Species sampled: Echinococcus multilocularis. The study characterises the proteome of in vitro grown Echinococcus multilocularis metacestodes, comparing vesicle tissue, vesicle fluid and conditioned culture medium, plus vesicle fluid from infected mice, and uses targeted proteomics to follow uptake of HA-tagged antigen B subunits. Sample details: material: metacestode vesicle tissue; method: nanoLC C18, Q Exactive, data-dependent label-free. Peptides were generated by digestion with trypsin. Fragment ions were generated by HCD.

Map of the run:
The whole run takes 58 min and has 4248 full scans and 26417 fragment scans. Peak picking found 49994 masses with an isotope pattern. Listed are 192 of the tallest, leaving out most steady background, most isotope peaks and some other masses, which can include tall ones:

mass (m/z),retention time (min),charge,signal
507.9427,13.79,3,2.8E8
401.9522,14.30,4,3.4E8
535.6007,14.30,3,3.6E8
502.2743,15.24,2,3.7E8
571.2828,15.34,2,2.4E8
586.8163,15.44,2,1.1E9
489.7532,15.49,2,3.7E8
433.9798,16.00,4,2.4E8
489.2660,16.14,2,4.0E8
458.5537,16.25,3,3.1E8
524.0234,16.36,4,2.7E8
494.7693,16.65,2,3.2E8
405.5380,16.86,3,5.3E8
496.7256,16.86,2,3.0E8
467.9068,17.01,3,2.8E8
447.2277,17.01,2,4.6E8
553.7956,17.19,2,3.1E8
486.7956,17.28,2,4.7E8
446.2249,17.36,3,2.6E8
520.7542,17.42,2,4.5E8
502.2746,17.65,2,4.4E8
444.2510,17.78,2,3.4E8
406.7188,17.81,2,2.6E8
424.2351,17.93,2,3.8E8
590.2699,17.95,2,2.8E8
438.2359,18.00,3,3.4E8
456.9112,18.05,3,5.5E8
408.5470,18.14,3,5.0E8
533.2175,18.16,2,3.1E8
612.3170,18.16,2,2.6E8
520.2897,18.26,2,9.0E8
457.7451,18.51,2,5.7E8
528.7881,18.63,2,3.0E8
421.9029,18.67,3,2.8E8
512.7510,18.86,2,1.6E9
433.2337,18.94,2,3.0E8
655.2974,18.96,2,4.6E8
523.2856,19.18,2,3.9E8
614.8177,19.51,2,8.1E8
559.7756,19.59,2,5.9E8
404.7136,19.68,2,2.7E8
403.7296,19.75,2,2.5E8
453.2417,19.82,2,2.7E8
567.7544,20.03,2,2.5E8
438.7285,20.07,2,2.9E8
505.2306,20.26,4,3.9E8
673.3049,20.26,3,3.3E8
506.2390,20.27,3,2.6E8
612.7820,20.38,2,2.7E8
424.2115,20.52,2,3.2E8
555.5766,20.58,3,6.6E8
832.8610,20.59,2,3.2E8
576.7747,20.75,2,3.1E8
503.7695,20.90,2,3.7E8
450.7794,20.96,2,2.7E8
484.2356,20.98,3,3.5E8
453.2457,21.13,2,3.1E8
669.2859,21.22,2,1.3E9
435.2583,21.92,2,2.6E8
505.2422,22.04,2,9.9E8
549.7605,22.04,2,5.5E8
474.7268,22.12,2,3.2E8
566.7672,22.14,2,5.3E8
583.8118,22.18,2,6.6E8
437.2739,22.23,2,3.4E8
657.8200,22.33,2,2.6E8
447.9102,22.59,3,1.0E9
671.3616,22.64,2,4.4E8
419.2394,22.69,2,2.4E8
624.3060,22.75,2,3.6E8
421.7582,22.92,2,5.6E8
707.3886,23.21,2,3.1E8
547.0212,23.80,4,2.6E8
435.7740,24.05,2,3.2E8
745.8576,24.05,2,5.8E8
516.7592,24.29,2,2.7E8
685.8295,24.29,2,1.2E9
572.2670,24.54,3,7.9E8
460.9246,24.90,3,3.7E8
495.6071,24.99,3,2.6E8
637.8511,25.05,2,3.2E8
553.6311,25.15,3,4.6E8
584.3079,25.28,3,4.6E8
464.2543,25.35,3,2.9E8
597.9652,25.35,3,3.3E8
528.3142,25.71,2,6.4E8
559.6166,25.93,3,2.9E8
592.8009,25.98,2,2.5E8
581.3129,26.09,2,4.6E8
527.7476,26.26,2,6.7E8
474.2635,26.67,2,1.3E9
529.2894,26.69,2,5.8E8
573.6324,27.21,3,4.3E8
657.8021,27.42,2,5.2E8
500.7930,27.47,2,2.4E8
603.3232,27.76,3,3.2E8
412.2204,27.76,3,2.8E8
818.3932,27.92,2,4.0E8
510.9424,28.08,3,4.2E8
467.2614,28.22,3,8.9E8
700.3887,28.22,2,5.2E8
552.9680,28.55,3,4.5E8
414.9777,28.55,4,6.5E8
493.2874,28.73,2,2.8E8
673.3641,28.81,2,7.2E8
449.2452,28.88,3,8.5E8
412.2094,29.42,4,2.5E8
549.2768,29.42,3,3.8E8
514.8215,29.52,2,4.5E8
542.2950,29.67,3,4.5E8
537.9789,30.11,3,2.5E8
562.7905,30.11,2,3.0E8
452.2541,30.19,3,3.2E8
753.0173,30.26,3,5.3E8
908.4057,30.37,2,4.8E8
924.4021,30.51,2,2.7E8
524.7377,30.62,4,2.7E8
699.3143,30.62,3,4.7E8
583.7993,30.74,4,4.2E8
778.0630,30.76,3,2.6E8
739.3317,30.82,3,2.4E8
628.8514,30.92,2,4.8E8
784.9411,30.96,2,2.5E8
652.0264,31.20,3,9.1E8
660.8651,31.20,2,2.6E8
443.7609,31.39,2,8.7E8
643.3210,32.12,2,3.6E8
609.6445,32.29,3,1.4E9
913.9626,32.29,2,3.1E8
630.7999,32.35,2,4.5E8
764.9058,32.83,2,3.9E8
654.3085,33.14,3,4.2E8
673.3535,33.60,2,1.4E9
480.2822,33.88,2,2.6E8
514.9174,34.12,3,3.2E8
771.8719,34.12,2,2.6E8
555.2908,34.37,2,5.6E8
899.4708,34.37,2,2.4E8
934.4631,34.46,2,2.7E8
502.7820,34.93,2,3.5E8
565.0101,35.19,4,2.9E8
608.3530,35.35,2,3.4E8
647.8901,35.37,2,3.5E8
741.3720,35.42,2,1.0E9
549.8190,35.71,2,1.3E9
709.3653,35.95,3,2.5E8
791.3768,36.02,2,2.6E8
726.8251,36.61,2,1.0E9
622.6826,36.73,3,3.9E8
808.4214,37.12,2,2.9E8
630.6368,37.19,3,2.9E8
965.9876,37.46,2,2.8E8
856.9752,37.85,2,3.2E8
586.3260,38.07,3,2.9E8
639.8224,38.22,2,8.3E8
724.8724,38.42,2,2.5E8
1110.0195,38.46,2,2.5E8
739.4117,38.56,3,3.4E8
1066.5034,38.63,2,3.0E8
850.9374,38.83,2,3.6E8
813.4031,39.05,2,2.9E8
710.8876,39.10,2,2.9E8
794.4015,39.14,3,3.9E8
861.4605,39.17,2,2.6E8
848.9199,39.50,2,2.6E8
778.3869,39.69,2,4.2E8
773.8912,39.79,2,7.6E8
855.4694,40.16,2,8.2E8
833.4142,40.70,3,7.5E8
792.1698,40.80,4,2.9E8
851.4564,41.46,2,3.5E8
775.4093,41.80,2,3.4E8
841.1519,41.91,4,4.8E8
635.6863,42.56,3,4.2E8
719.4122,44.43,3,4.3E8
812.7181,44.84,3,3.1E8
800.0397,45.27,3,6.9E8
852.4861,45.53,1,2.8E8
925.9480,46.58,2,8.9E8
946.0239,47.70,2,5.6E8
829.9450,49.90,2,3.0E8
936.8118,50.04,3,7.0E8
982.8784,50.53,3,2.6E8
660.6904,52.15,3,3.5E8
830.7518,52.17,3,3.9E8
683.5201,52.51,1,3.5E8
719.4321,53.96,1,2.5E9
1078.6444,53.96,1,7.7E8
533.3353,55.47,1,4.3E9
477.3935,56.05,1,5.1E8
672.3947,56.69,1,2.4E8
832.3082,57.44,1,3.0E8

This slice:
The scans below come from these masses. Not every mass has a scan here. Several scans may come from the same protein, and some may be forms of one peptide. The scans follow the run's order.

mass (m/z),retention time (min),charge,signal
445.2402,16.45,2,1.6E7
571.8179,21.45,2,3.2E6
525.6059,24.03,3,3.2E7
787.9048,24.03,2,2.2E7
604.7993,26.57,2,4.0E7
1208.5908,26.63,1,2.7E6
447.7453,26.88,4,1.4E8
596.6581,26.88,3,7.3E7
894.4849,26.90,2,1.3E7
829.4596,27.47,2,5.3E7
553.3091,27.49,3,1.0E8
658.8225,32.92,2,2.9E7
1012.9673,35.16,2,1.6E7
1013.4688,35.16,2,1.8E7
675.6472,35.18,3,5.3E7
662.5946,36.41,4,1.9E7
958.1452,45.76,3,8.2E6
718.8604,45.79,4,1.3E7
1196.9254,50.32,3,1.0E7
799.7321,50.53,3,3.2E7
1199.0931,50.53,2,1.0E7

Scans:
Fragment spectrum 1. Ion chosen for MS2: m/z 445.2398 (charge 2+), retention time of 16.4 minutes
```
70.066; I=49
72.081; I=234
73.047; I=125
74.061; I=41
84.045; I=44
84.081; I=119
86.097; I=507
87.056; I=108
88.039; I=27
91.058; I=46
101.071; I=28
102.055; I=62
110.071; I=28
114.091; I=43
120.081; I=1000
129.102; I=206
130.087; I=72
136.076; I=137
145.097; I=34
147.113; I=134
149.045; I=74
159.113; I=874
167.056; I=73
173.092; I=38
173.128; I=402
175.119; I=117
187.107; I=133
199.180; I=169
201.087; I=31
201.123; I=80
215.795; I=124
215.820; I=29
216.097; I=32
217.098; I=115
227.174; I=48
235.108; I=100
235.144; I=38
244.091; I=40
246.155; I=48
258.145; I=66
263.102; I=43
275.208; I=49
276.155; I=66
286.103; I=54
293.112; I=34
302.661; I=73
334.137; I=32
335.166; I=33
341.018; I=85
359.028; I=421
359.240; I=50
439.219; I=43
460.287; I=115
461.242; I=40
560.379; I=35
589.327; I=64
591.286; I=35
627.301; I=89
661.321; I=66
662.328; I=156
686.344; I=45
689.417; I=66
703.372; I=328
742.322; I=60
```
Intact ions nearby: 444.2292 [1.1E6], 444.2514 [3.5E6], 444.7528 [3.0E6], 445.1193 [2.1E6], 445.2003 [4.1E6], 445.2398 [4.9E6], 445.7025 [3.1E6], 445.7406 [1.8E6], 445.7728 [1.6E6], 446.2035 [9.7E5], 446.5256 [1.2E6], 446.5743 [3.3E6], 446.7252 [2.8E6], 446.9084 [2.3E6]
Possible identities: {"SVNETLAR": 0.99}
Fragment annotation:
72.081,imm(V)
74.061,imm(T)
84.045,imm(E-18)
86.097,imm(L/I)
87.056,imm(N)
102.055,imm(E)
159.113,a2
175.119,y1
187.107,b2
246.155,y2
359.240,y3
460.287,y4
589.327,y5
627.301,b6-17
686.344,y6-17
703.372,y6

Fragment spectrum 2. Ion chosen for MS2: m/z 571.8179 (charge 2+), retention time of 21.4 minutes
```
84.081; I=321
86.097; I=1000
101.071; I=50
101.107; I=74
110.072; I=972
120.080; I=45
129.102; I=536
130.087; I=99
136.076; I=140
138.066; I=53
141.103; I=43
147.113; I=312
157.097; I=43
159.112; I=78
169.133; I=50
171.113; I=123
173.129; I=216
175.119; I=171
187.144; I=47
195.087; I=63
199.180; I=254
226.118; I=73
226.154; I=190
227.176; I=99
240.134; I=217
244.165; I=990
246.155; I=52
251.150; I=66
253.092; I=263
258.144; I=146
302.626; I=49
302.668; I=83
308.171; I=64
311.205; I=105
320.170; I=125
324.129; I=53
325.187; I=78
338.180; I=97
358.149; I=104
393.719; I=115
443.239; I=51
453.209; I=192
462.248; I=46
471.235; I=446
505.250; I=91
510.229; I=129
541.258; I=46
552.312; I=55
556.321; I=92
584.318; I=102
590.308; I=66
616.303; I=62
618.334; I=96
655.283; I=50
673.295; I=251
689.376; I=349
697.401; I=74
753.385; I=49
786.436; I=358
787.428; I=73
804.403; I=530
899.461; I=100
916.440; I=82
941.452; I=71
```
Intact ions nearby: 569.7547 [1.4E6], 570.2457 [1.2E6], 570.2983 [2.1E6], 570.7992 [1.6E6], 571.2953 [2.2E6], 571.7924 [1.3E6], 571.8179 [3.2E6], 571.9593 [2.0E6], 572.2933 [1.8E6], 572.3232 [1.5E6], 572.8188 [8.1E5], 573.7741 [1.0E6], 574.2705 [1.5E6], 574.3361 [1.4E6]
Possible identities: {"ILYGHLSDPK": 0.90}
Fragment annotation:
84.081,imm(K-17)
86.097,imm(L/I)
101.107,imm(K)
110.072,imm(H)
129.102,y1-18
130.087,y1-17
136.076,imm(Y)
147.113,y1
199.180,a2
226.154,y2-18
227.176,b2
244.165,y2
308.171,internal GHL
358.149,internal YGH
471.235,internal LYGH
556.321,a5
584.318,b5
697.401,b6
753.385,y7
899.461,b8
Likely co-fragmented peptide: SLHDALC(+57.02)VAR, 2+, precursor 571.29. Ions: y1 175.119, y2 246.155, b3 338.180, b4 453.209, y5 618.334, y6 689.376, y7 804.403

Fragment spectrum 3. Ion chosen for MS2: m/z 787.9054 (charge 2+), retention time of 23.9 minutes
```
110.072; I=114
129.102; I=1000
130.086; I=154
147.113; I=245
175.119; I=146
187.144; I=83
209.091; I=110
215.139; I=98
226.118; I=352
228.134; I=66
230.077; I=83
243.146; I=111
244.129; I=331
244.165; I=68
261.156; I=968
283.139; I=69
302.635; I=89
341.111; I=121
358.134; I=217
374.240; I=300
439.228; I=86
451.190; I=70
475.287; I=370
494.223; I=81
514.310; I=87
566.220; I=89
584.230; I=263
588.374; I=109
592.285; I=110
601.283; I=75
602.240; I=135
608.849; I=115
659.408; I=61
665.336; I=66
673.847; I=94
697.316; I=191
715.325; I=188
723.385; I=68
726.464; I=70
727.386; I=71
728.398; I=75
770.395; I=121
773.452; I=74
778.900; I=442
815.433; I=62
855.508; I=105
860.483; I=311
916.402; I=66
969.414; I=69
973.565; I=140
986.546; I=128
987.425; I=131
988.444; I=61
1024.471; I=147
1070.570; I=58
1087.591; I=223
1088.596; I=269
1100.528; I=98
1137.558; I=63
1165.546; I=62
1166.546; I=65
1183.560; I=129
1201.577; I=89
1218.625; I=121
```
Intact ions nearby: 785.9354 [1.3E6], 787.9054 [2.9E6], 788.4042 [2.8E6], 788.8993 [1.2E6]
Possible identities: {"EGGDKDISNALTINK": 0.99}
Fragment annotation:
129.102,y1-18
130.086,y1-17
147.113,y1
187.144,internal LT-28
215.139,internal LT
228.134,internal IN
230.077,internal GGD
243.146,y2-18
244.129,y2-17
261.156,y2
341.111,b4-18
374.240,y3
475.287,y4
494.223,b10^2
584.230,b6-18
588.374,y5
592.285,b12-18^2
601.283,b12^2
602.240,b6
608.849,y11^2
659.408,y6
697.316,b7-18
715.325,b7
723.385,y14^2
773.452,y7
778.900,precursor-18^2
860.483,y8
916.402,b9
973.565,y9
1088.596,y10
1100.528,b11
1183.560,b12-18
1201.577,b12

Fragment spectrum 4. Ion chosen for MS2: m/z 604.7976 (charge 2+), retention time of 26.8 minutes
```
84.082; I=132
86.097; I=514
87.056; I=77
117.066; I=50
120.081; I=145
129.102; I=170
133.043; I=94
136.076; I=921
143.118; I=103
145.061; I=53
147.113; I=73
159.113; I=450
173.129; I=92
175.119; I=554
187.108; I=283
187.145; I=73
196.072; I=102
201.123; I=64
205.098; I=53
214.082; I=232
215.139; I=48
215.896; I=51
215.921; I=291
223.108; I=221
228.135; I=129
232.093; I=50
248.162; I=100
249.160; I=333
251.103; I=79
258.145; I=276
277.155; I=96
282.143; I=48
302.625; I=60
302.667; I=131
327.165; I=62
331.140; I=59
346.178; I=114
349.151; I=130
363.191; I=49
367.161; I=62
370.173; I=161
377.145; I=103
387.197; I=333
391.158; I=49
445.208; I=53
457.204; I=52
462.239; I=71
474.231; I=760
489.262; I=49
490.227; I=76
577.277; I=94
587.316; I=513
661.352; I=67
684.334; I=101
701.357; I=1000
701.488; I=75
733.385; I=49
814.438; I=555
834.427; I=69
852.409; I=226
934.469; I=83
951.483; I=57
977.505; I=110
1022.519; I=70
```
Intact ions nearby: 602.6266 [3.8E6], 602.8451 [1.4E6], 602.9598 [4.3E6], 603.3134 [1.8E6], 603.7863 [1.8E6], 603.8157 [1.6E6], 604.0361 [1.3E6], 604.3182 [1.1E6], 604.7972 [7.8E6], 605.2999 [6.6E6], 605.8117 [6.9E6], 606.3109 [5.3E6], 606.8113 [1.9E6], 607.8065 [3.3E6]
Possible identities: {"GSSYLNLSPDR": 0.99}
Fragment annotation:
86.097,imm(L/I)
87.056,imm(N)
117.066,a2
136.076,imm(Y)
145.061,b2
173.129,internal LS-28
175.119,y1
201.123,internal LS
214.082,b3-18
223.108,internal SY-28
228.135,internal LN
232.093,b3
249.160,internal YL-28
251.103,internal SY
277.155,internal YL
370.173,y3-17
377.145,b4-18
387.197,y3
457.204,y4-17
474.231,y4
489.262,y8^2
490.227,b5-18
587.316,y5
684.334,y6-17
701.357,y6
814.438,y7
977.505,y8

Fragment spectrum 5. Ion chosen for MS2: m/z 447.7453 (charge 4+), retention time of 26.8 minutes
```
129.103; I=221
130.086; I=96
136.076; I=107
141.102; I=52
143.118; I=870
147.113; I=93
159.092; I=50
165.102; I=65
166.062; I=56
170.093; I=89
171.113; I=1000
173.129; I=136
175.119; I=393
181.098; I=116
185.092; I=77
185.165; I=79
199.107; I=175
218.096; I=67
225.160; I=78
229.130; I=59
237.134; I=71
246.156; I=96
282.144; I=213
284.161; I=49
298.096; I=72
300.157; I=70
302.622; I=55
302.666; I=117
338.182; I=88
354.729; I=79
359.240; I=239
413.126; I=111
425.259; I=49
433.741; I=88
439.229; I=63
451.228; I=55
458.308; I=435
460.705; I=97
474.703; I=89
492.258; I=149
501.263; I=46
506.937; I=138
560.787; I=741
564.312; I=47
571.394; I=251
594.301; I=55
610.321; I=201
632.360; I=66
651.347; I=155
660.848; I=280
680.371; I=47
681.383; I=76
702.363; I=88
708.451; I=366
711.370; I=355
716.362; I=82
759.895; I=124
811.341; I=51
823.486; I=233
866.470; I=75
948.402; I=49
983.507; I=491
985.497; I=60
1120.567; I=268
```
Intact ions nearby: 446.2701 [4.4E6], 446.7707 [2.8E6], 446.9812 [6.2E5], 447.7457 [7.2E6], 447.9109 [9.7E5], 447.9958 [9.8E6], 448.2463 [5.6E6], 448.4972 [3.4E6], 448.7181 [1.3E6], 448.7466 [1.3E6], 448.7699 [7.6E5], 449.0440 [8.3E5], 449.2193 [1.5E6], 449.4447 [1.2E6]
Possible identities: {"VAVPTTVHC(+57.02)DHLVLAR": 0.99}
Fragment annotation:
143.118,a2
171.113,b2
175.119,y1
181.098,internal PT-18
199.107,internal PT
229.130,y2-17
237.134,internal VH
246.156,y2
282.144,internal PTT-18
298.096,internal HC(+57.02)
300.157,internal PTT
338.182,internal TVH
354.729,y6^2
359.240,y3
413.126,internal HC(+57.02)D
439.229,internal TTVH
458.308,y4
492.258,y8^2
506.937,y13^3
560.787,y9^2
571.394,y5
610.321,y10^2
660.848,y11^2
702.363,y12-18^2
708.451,y6
711.370,y12^2
759.895,y13^2
823.486,y7
983.507,y8
1120.567,y9

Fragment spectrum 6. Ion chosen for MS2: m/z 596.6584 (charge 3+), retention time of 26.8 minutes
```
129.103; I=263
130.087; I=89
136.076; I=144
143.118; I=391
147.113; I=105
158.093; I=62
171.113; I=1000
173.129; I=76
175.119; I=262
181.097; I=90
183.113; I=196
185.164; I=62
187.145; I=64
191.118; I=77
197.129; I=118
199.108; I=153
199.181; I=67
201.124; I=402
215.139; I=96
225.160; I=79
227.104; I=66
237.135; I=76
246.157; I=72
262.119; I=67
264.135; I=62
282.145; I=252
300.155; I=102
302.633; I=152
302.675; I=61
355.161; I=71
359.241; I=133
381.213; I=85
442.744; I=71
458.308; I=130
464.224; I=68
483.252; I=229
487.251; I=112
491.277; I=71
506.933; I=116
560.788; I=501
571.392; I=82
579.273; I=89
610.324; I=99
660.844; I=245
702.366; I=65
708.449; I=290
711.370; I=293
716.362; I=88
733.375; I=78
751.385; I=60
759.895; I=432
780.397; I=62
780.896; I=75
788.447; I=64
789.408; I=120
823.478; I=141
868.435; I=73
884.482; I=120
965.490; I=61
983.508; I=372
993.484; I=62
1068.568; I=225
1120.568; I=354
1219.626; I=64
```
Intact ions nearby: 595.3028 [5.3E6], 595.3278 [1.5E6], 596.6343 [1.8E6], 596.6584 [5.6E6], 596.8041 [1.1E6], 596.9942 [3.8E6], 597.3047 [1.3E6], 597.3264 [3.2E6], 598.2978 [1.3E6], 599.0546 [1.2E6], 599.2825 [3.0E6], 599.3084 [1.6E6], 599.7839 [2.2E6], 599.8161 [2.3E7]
Same neutral mass as scan 5, in a different charge state and at about the same time. The peaks in common include that scan's y8, y9, y9^2, y10^2, y11^2, y12^2, y13^2 and y13^3.
Possible identities: {"VAVPTTVHC(+57.02)DHLVLAR": 0.99}
Fragment annotation:
143.118,a2
158.093,y1-17
171.113,b2
173.129,internal TV-28
175.119,y1
181.097,internal PT-18
183.113,internal TV-18
197.129,internal VP
199.108,internal PT
201.124,internal TV
237.135,internal VH
246.157,y2
282.145,internal PTT-18
300.155,internal PTT
359.241,y3
458.308,y4
483.252,b9^2
506.933,y13^3
560.788,y9^2
571.392,y5
610.324,y10^2
660.844,y11^2
702.366,y12-18^2
708.449,y6
711.370,y12^2
751.385,y13-17^2
759.895,y13^2
823.478,y7
965.490,b9
983.508,y8
1120.568,y9
1219.626,y10

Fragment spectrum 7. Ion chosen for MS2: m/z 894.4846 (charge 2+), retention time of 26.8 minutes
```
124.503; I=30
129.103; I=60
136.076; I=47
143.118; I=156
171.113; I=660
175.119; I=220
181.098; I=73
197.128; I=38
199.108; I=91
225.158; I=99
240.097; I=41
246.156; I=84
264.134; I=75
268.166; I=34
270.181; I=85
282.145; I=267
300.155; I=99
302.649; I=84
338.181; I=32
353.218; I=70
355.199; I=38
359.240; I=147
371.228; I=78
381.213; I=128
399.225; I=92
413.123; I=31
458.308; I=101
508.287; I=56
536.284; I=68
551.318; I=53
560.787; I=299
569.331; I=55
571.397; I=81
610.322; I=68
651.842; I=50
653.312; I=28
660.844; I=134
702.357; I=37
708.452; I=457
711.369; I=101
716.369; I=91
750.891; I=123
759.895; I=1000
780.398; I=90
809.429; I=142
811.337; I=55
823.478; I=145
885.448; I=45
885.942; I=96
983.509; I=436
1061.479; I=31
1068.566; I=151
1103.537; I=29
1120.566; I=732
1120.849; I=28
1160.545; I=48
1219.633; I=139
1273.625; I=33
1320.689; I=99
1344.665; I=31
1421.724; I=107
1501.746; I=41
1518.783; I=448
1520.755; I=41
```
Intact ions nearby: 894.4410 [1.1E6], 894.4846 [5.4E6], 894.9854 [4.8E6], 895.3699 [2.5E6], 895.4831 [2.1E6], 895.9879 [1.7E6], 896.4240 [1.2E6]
Same neutral mass as scan 6, at another charge and at about the same time. Shared peaks include that scan's y8, y9, y9^2, y10, y10^2, y11^2, y12^2 and y13^2.
Possible identities: {"VAVPTTVHC(+57.02)DHLVLAR": 0.99}
Fragment annotation:
143.118,a2
171.113,b2
175.119,y1
181.098,internal PT-18
197.128,internal VP
199.108,internal PT
246.156,y2
268.166,internal AVP
270.181,b3
282.145,internal PTT-18
300.155,internal PTT
338.181,internal TVH
359.240,y3
399.225,internal VPTT
413.123,internal HC(+57.02)D
458.308,y4
536.284,internal PTTVH
551.318,b6-18
560.787,y9^2
569.331,b6
571.397,y5
610.322,y10^2
651.842,y11-18^2
660.844,y11^2
702.357,y12-18^2
708.452,y6
711.369,y12^2
750.891,y13-18^2
759.895,y13^2
809.429,y14^2
823.478,y7
983.509,y8
1103.537,y9-17
1120.566,y9
1219.633,y10
1320.689,y11
1421.724,y12
1501.746,y13-17
1518.783,y13

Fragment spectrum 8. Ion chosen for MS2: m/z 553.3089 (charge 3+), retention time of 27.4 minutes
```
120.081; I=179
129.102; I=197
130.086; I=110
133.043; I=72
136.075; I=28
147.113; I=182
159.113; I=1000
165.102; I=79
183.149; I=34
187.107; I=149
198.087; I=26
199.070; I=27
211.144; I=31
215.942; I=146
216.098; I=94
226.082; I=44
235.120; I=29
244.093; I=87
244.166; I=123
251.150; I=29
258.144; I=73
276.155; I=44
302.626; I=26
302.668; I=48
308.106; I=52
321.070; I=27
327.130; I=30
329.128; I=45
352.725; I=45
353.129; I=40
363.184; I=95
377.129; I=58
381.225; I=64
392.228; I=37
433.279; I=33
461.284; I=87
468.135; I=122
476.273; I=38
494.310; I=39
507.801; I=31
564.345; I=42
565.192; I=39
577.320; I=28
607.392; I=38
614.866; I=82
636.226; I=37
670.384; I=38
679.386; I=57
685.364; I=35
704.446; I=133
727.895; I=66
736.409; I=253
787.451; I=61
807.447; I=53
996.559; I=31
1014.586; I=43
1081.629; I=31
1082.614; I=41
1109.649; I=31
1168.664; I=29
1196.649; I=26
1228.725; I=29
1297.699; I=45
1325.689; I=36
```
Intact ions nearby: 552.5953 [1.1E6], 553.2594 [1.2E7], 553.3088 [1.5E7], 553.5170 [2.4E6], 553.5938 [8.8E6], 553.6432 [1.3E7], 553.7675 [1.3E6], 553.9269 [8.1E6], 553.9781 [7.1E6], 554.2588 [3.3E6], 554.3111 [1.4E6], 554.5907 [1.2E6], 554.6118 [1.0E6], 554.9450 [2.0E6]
Relative to scan 1, the neutral mass is about 768.44 Da heavier. The peaks in common include scan 1's b2. Moved by the same mass: that scan's y2 to 1014.586 (y9 here), y4 to 1228.725 (y11 here).
Possible identities: {"SVNETLARPLTLSEK": 0.99}
Fragment annotation:
129.102,y1-18
130.086,y1-17
147.113,y1
159.113,a2
183.149,internal PL-28
187.107,b2
211.144,internal PL
216.098,internal NE-28
226.082,internal NE-18
244.093,internal NE
258.144,y2-18
276.155,y2
363.184,y3
476.273,y4
507.801,y9^2
564.345,y10^2
577.320,y5
614.866,y11^2
670.384,y12-18^2
679.386,y12^2
727.895,y13-17^2
736.409,y13^2
787.451,y7
1014.586,y9
1228.725,y11

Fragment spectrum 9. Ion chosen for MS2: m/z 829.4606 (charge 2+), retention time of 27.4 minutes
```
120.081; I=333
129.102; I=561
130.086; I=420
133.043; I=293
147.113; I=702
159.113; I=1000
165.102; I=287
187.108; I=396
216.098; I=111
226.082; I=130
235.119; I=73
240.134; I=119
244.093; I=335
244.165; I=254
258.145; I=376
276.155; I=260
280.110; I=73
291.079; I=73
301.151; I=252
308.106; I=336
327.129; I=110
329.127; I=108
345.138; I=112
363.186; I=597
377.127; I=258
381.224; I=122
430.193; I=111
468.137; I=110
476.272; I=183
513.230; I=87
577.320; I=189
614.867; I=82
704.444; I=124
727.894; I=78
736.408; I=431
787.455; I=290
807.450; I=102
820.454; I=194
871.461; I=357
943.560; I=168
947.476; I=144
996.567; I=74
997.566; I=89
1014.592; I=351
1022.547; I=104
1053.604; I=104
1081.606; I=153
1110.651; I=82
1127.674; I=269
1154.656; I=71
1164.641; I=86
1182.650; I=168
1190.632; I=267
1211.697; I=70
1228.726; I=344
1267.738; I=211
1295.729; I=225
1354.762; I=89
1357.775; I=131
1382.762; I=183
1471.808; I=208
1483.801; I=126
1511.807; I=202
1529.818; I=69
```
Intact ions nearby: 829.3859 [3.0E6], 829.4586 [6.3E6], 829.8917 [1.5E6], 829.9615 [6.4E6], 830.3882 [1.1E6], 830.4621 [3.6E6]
The same neutral mass as scan 8, at another charge and at about the same time. The peaks in common include that scan's y3, y4, y5, y7, y9, y11, y11^2 and y13^2.
Possible identities: {"SVNETLARPLTLSEK": 0.99}
Fragment annotation:
129.102,y1-18
130.086,y1-17
147.113,y1
159.113,a2
187.108,b2
216.098,internal NE-28
226.082,internal NE-18
244.093,internal NE
258.145,y2-18
276.155,y2
301.151,b3
327.129,internal NET-18
345.138,internal NET
363.186,y3
430.193,b4
476.272,y4
513.230,b5-18
577.320,y5
614.867,y11^2
727.894,y13-17^2
736.408,y13^2
787.455,y7
820.454,precursor-18^2
871.461,b8
943.560,y8
997.566,y9-17
1014.592,y9
1053.604,a10
1081.606,b10
1110.651,y10-17
1127.674,y10
1154.656,a11
1164.641,b11-18
1182.650,b11
1211.697,y11-17
1228.726,y11
1267.738,a12
1295.729,b12
1354.762,a13
1357.775,y12
1382.762,b13
1471.808,y13
1483.801,a14
1511.807,b14

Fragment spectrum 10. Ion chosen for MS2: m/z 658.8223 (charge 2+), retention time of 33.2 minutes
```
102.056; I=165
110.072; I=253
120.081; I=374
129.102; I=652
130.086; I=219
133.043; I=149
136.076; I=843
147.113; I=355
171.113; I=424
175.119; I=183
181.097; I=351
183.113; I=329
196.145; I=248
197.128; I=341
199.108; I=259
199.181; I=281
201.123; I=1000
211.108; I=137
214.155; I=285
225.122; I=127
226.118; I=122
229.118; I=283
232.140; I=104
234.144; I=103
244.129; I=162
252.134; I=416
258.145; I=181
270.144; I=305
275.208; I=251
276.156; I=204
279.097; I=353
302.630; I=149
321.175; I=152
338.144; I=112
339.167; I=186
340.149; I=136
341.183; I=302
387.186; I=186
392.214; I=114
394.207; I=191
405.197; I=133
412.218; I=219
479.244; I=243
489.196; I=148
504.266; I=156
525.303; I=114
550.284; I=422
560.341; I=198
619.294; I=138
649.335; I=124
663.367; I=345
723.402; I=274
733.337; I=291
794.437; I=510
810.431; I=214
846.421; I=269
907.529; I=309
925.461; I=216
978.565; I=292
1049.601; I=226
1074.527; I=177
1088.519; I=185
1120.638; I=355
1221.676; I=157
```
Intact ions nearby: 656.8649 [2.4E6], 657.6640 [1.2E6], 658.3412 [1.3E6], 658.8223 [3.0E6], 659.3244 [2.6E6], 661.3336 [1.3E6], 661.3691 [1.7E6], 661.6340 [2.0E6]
Possible identities: {"EVYDFLASASSK": 0.99}
Fragment annotation:
102.056,a1
120.081,imm(F)
129.102,y1-18
130.086,y1-17
136.076,imm(Y)
147.113,y1
201.123,a2
211.108,b2-18
229.118,b2
234.144,y2
321.175,y3
392.214,y4
479.244,y5
489.196,b4-18
550.284,y6
663.367,y7
810.431,y8
925.461,y9
1088.519,y10

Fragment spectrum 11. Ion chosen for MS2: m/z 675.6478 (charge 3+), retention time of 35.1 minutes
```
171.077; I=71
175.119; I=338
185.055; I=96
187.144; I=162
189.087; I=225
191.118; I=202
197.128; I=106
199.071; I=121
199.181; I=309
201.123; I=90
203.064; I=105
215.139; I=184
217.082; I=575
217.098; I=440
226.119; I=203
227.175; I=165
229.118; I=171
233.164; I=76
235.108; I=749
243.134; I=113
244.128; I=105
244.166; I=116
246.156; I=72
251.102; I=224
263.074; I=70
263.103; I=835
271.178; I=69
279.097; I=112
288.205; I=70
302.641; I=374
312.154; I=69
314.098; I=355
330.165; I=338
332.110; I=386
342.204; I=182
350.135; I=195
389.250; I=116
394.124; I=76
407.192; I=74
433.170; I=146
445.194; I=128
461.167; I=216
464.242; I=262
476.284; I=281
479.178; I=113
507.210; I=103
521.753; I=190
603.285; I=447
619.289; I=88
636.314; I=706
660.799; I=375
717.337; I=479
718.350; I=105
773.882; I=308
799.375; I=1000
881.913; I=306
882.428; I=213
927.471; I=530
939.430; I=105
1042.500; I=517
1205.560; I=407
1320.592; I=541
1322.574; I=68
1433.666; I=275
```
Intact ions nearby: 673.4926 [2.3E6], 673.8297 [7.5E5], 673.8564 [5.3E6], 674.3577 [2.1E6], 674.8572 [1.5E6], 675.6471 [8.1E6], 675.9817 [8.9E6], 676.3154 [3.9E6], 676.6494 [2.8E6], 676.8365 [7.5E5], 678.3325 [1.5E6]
Possible identities: {"FDSEILDYDKYC(+57.02)STLR": 0.99}
Fragment annotation:
171.077,internal ST-18
175.119,y1
185.055,internal DS-18
187.144,internal TL-28
189.087,internal ST
197.128,internal TL-18
199.071,internal SE-18
199.181,internal IL-28
201.123,internal LD-28
203.064,internal DS
215.139,internal TL
217.082,internal SE
227.175,internal IL
229.118,internal LD
235.108,a2
243.134,internal EI
244.128,internal DK
251.102,internal DY-28
263.103,b2
271.178,y2-17
279.097,internal DY
288.205,y2
312.154,internal SEI-18
314.098,internal DSE-18
330.165,internal SEI
332.110,internal DSE
342.204,internal ILD
350.135,b3
389.250,y3
394.124,internal DYD
407.192,internal YDK
445.194,internal DSEI
461.167,b4-18
464.242,y7^2
476.284,y4
479.178,b4
507.210,internal LDYD
521.753,y8^2
603.285,y9^2
619.289,y5-17
636.314,y5
660.799,y10^2
717.337,y11^2
773.882,y12^2
799.375,y6
881.913,y14^2
927.471,y7
939.430,y15^2
1042.500,y8
1205.560,y9
1320.592,y10
1433.666,y11

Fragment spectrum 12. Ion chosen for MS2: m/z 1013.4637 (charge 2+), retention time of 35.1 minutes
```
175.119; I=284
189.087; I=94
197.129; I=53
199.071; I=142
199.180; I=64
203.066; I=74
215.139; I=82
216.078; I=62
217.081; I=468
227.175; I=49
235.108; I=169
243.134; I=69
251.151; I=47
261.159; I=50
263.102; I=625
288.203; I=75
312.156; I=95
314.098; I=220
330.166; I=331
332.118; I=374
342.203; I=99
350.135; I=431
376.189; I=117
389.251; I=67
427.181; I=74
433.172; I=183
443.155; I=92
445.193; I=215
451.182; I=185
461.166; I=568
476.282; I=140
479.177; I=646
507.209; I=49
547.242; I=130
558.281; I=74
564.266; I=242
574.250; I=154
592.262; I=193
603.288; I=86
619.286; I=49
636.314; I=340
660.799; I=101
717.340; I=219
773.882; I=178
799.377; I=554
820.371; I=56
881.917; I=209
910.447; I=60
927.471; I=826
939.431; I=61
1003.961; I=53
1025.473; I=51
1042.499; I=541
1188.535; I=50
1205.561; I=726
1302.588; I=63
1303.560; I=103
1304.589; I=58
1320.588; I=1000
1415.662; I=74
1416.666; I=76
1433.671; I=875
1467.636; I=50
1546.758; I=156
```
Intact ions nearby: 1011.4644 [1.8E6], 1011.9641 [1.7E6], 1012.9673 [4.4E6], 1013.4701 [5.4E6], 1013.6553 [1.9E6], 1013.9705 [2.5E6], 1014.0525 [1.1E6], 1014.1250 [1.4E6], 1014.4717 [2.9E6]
Possible identities: {"FDSEILDYDKYC(+57.02)STLR selected as M+1": 0.99}
Fragment annotation:
175.119,y1
189.087,internal ST
197.129,internal TL-18
199.071,internal SE-18
199.180,internal IL-28
203.066,internal DS
215.139,internal TL
217.081,internal SE
227.175,internal IL
235.108,a2
243.134,internal EI
263.102,b2
288.203,y2
312.156,internal SEI-18
330.166,internal SEI
342.203,internal ILD
350.135,b3
389.251,y3
445.193,internal DSEI
451.182,a4
461.166,b4-18
476.282,y4
479.177,b4
507.209,internal LDYD
564.266,a5
574.250,b5-18
592.262,b5
603.288,y9^2
619.286,y5-17
636.314,y5
660.799,y10^2
717.340,y11^2
773.882,y12^2
799.377,y6
820.371,b7
881.917,y14^2
910.447,y7-17
927.471,y7
939.431,y15^2
1003.961,precursor-18^2
1025.473,y8-17
1042.499,y8
1188.535,y9-17
1205.561,y9
1302.588,y10-18
1303.560,y10-17
1320.588,y10
1415.662,y11-18
1416.666,y11-18 isotope
1433.671,y11
1546.758,y12

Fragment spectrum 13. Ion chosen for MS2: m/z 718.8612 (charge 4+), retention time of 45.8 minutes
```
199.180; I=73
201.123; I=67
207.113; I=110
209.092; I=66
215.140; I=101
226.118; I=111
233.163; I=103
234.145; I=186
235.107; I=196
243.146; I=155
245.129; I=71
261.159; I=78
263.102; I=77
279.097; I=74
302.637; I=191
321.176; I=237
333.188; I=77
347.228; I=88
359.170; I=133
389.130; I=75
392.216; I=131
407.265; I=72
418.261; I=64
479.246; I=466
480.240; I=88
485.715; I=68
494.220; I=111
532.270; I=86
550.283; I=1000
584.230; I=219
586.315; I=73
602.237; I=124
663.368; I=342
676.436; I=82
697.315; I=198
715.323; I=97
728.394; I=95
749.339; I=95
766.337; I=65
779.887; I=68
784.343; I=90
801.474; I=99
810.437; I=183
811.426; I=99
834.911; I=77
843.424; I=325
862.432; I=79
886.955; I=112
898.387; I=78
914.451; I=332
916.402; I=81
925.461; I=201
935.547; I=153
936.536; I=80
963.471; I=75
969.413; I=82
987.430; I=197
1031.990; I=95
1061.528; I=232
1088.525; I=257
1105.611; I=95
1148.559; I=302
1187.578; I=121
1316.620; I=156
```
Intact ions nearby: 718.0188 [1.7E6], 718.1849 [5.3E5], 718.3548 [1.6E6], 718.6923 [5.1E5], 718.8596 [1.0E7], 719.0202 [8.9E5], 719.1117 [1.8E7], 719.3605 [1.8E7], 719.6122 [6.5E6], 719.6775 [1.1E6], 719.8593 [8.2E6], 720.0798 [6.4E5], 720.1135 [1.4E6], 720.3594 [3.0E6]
Compared with scan 3, this peptide measures about 1297.62 Da heavier. The peaks in common include scan 3's b6, b7, b9 and b10^2.
Possible identities: {"EGGDKDISNALTINKEVYDFLASASSK": 0.99}
Fragment annotation:
201.123,internal IS
215.140,internal LT
233.163,internal FL-28
234.145,y2
235.107,b5-18^2
243.146,internal NK
261.159,internal FL
263.102,internal DF
279.097,internal YD
321.176,y3
392.216,y4
479.246,y5
485.715,b10-17^2
494.220,b10^2
532.270,y6-18
550.283,y6
584.230,b6-18
602.237,b6
663.368,y7
697.315,b7-18
715.323,b7
779.887,y14^2
784.343,b8-18
810.437,y8
834.911,b16-17^2
843.424,b16^2
886.955,y16^2
898.387,b9-18
916.402,b9
925.461,y9
969.413,b10-18
987.430,b10
1031.990,b19^2
1088.525,y10
1187.578,y11
1316.620,y12

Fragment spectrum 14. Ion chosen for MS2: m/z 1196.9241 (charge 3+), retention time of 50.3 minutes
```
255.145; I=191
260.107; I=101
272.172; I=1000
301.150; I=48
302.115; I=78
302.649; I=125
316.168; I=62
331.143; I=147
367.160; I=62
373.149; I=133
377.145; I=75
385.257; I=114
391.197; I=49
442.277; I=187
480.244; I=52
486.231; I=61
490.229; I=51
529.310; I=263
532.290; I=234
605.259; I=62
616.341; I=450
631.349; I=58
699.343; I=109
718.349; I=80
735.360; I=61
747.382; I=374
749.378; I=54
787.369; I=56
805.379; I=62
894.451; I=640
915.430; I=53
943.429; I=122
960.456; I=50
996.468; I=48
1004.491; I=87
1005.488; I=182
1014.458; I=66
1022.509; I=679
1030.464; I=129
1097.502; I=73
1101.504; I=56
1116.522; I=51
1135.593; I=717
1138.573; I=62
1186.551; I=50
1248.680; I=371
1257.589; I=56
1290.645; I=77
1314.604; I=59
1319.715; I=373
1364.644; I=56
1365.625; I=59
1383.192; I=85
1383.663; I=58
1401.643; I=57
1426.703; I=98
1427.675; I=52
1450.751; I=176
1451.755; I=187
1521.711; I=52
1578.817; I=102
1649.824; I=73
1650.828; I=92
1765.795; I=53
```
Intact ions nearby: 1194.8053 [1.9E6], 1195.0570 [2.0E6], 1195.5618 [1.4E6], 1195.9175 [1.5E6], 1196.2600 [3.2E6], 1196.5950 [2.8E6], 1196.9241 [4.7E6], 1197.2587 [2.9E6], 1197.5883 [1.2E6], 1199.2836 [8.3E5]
Possible identities: {"GSSYLNLSPDRVTMQ(+0.98)DATAQMAILQFMSSGLPR selected as M+2": 0.45, "GSSYLNLSPDRVTMQDATAQMAILQFMSSGLPR selected as M+3": 0.35, "GSSYLN(+0.98)LSPDRVTMQDATAQMAILQFMSSGLPR selected as M+2": 0.10}
Fragment annotation (best match):
255.145,y2-17
260.107,internal QM
272.172,y2
301.150,internal TAQ
316.168,internal MAI
331.143,internal AQM
377.145,b4-18
385.257,y3
391.197,internal YLN
442.277,y4
490.229,b5-18
529.310,y5
605.259,b6-17
616.341,y6
718.349,b7-17
735.360,b7
747.382,y7
805.379,b8-17
894.451,y8
960.456,b18-18^2
996.468,b19-17^2
1004.491,y9-18
1005.488,y9-17
1022.509,y9
1135.593,y10
1248.680,y11
1319.715,y12
1383.192,y25^2
1426.703,y26^2
1450.751,y13
1451.755,y13 isotope
1578.817,y14
1765.795,b16

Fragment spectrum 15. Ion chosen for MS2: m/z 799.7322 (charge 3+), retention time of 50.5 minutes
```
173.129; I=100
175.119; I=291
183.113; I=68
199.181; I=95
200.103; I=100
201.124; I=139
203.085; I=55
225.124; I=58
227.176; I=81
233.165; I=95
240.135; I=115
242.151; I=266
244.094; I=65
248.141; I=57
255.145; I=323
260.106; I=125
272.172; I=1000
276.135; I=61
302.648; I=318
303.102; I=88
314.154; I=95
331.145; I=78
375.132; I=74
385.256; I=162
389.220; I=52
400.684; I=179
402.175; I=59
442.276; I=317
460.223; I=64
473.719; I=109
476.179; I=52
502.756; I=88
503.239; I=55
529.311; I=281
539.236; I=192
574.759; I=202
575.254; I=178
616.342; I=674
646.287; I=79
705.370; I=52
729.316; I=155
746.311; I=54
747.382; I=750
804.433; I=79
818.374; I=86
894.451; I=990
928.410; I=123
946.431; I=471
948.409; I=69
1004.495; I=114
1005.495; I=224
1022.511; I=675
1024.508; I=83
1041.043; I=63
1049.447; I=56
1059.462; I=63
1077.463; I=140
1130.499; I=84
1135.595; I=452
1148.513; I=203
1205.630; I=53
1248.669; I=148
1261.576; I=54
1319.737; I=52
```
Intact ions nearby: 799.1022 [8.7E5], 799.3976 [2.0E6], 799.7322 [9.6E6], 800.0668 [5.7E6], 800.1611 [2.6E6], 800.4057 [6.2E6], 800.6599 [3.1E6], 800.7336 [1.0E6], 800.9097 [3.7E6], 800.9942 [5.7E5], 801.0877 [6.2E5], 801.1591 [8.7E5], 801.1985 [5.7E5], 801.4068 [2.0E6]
Possible identities: {"VTMQDATAQMAILQFMSSGLPR selected as M+1": 0.99}
Fragment annotation:
173.129,a2
175.119,y1
183.113,b2-18
199.181,internal IL-28
200.103,internal AQ
201.124,b2
203.085,internal MA
227.176,internal IL
242.151,internal LQ
244.094,internal QD
248.141,internal QF-28
255.145,y2-17
260.106,internal MQ
272.172,y2
276.135,internal QF
314.154,b3-18
331.145,internal AQM
375.132,internal MQD
385.256,y3
389.220,internal LQF
442.276,y4
460.223,b4
476.179,internal TMQD
502.756,y9-18^2
503.239,y9-17^2
529.311,y5
575.254,b5
616.342,y6
646.287,b6
729.316,b7-18
747.382,y7
818.374,b8
894.451,y8
928.410,b9-18
946.431,b9
1004.495,y9-18
1005.495,y9-18 isotope
1022.511,y9
1024.508,y19-17^2
1059.462,b10-18
1077.463,b10
1130.499,b11-18
1135.595,y10
1148.513,b11
1248.669,y11

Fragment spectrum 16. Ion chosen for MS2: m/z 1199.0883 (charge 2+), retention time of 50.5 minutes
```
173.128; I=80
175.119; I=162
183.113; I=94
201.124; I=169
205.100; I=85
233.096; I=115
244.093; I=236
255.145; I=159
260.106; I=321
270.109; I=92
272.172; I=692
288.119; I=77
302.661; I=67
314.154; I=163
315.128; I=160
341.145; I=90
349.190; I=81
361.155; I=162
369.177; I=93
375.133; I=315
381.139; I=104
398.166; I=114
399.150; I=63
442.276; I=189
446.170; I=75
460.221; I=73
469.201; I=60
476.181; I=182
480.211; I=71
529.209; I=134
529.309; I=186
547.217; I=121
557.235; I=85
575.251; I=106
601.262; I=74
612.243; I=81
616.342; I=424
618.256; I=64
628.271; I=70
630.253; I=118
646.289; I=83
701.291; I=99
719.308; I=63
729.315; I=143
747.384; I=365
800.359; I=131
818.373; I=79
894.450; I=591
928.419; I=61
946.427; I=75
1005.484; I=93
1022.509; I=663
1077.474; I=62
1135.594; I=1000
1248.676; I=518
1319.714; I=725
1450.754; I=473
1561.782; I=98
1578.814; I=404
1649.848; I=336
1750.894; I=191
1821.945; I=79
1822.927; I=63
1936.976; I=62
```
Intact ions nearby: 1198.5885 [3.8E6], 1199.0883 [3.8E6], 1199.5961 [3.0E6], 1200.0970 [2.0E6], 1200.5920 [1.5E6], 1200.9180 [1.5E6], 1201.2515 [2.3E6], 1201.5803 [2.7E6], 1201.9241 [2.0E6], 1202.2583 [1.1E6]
Possible identities: {"VTMQDATAQMAILQFMSSGLPR selected as M+1": 0.99}
Fragment annotation:
173.128,a2
175.119,y1
183.113,b2-18
201.124,b2
205.100,internal TM-28
233.096,internal TM
244.093,internal QD
255.145,y2-17
260.106,internal MQ
270.109,internal DAT-18
272.172,y2
288.119,internal DAT
314.154,b3-18
315.128,internal QDA
361.155,internal TMQ
375.133,internal MQD
442.276,y4
446.170,internal MQDA
460.221,b4
476.181,internal TMQD
529.309,y5
557.235,b5-18
575.251,b5
616.342,y6
628.271,b6-18
646.289,b6
747.384,y7
800.359,b8-18
818.373,b8
894.450,y8
928.419,b9-18
946.427,b9
1005.484,y9-17
1022.509,y9
1077.474,b10
1135.594,y10
1248.676,y11
1319.714,y12
1450.754,y13
1561.782,y14-17
1578.814,y14
1649.848,y15
1750.894,y16
1821.945,y17
1936.976,y18

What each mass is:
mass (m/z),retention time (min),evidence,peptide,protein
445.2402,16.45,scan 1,SVNETLAR,"Aconitate hydratase, mitochondrial (A0A087VZY6)"
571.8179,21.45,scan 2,ILYGHLSDPK,"Aconitate hydratase, mitochondrial (A0A087VZY6)"
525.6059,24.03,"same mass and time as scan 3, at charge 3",EGGDKDISNALTINK,"Aconitate hydratase, mitochondrial (A0A087VZY6)"
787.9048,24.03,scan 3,EGGDKDISNALTINK,"Aconitate hydratase, mitochondrial (A0A087VZY6)"
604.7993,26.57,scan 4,GSSYLNLSPDR,"Aconitate hydratase, mitochondrial (A0A087VZY6)"
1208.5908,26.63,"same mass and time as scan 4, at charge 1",GSSYLNLSPDR,"Aconitate hydratase, mitochondrial (A0A087VZY6)"
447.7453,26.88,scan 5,VAVPTTVHC(+57.02)DHLVLAR,"Aconitate hydratase, mitochondrial (A0A087VZY6)"
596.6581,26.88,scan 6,VAVPTTVHC(+57.02)DHLVLAR,"Aconitate hydratase, mitochondrial (A0A087VZY6)"
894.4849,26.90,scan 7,VAVPTTVHC(+57.02)DHLVLAR,"Aconitate hydratase, mitochondrial (A0A087VZY6)"
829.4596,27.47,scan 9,SVNETLARPLTLSEK,"Aconitate hydratase, mitochondrial (A0A087VZY6)"
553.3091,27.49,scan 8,SVNETLARPLTLSEK,"Aconitate hydratase, mitochondrial (A0A087VZY6)"
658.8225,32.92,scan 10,EVYDFLASASSK,"Aconitate hydratase, mitochondrial (A0A087VZY6)"
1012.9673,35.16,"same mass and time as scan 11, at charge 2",FDSEILDYDKYC(+57.02)STLR,"Aconitate hydratase, mitochondrial (A0A087VZY6)"
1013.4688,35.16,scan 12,FDSEILDYDKYC(+57.02)STLR selected as M+1,"Aconitate hydratase, mitochondrial (A0A087VZY6)"
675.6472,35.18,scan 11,FDSEILDYDKYC(+57.02)STLR,"Aconitate hydratase, mitochondrial (A0A087VZY6)"
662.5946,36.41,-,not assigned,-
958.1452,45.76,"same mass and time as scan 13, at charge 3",EGGDKDISNALTINKEVYDFLASASSK,"Aconitate hydratase, mitochondrial (A0A087VZY6)"
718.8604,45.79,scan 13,EGGDKDISNALTINKEVYDFLASASSK,"Aconitate hydratase, mitochondrial (A0A087VZY6)"
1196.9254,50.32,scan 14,GSSYLNLSPDRVTMQ(+0.98)DATAQMAILQFMSSGLPR selected as M+2 (uncertain),"Aconitate hydratase, mitochondrial (A0A087VZY6)"
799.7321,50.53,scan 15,VTMQDATAQMAILQFMSSGLPR selected as M+1,"Aconitate hydratase, mitochondrial (A0A087VZY6)"
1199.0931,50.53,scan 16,VTMQDATAQMAILQFMSSGLPR selected as M+1,"Aconitate hydratase, mitochondrial (A0A087VZY6)"

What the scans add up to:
- Scans 1, 2, 3, 4, 5, 6, 7, 8, 9, 10, 11, 12, 13, 14, 15 and 16: 11 peptides of Aconitate hydratase, mitochondrial (EmuJ_000158800, A0A087VZY6). These scans cover residues 34-74 and 81-156 of its 781 residues.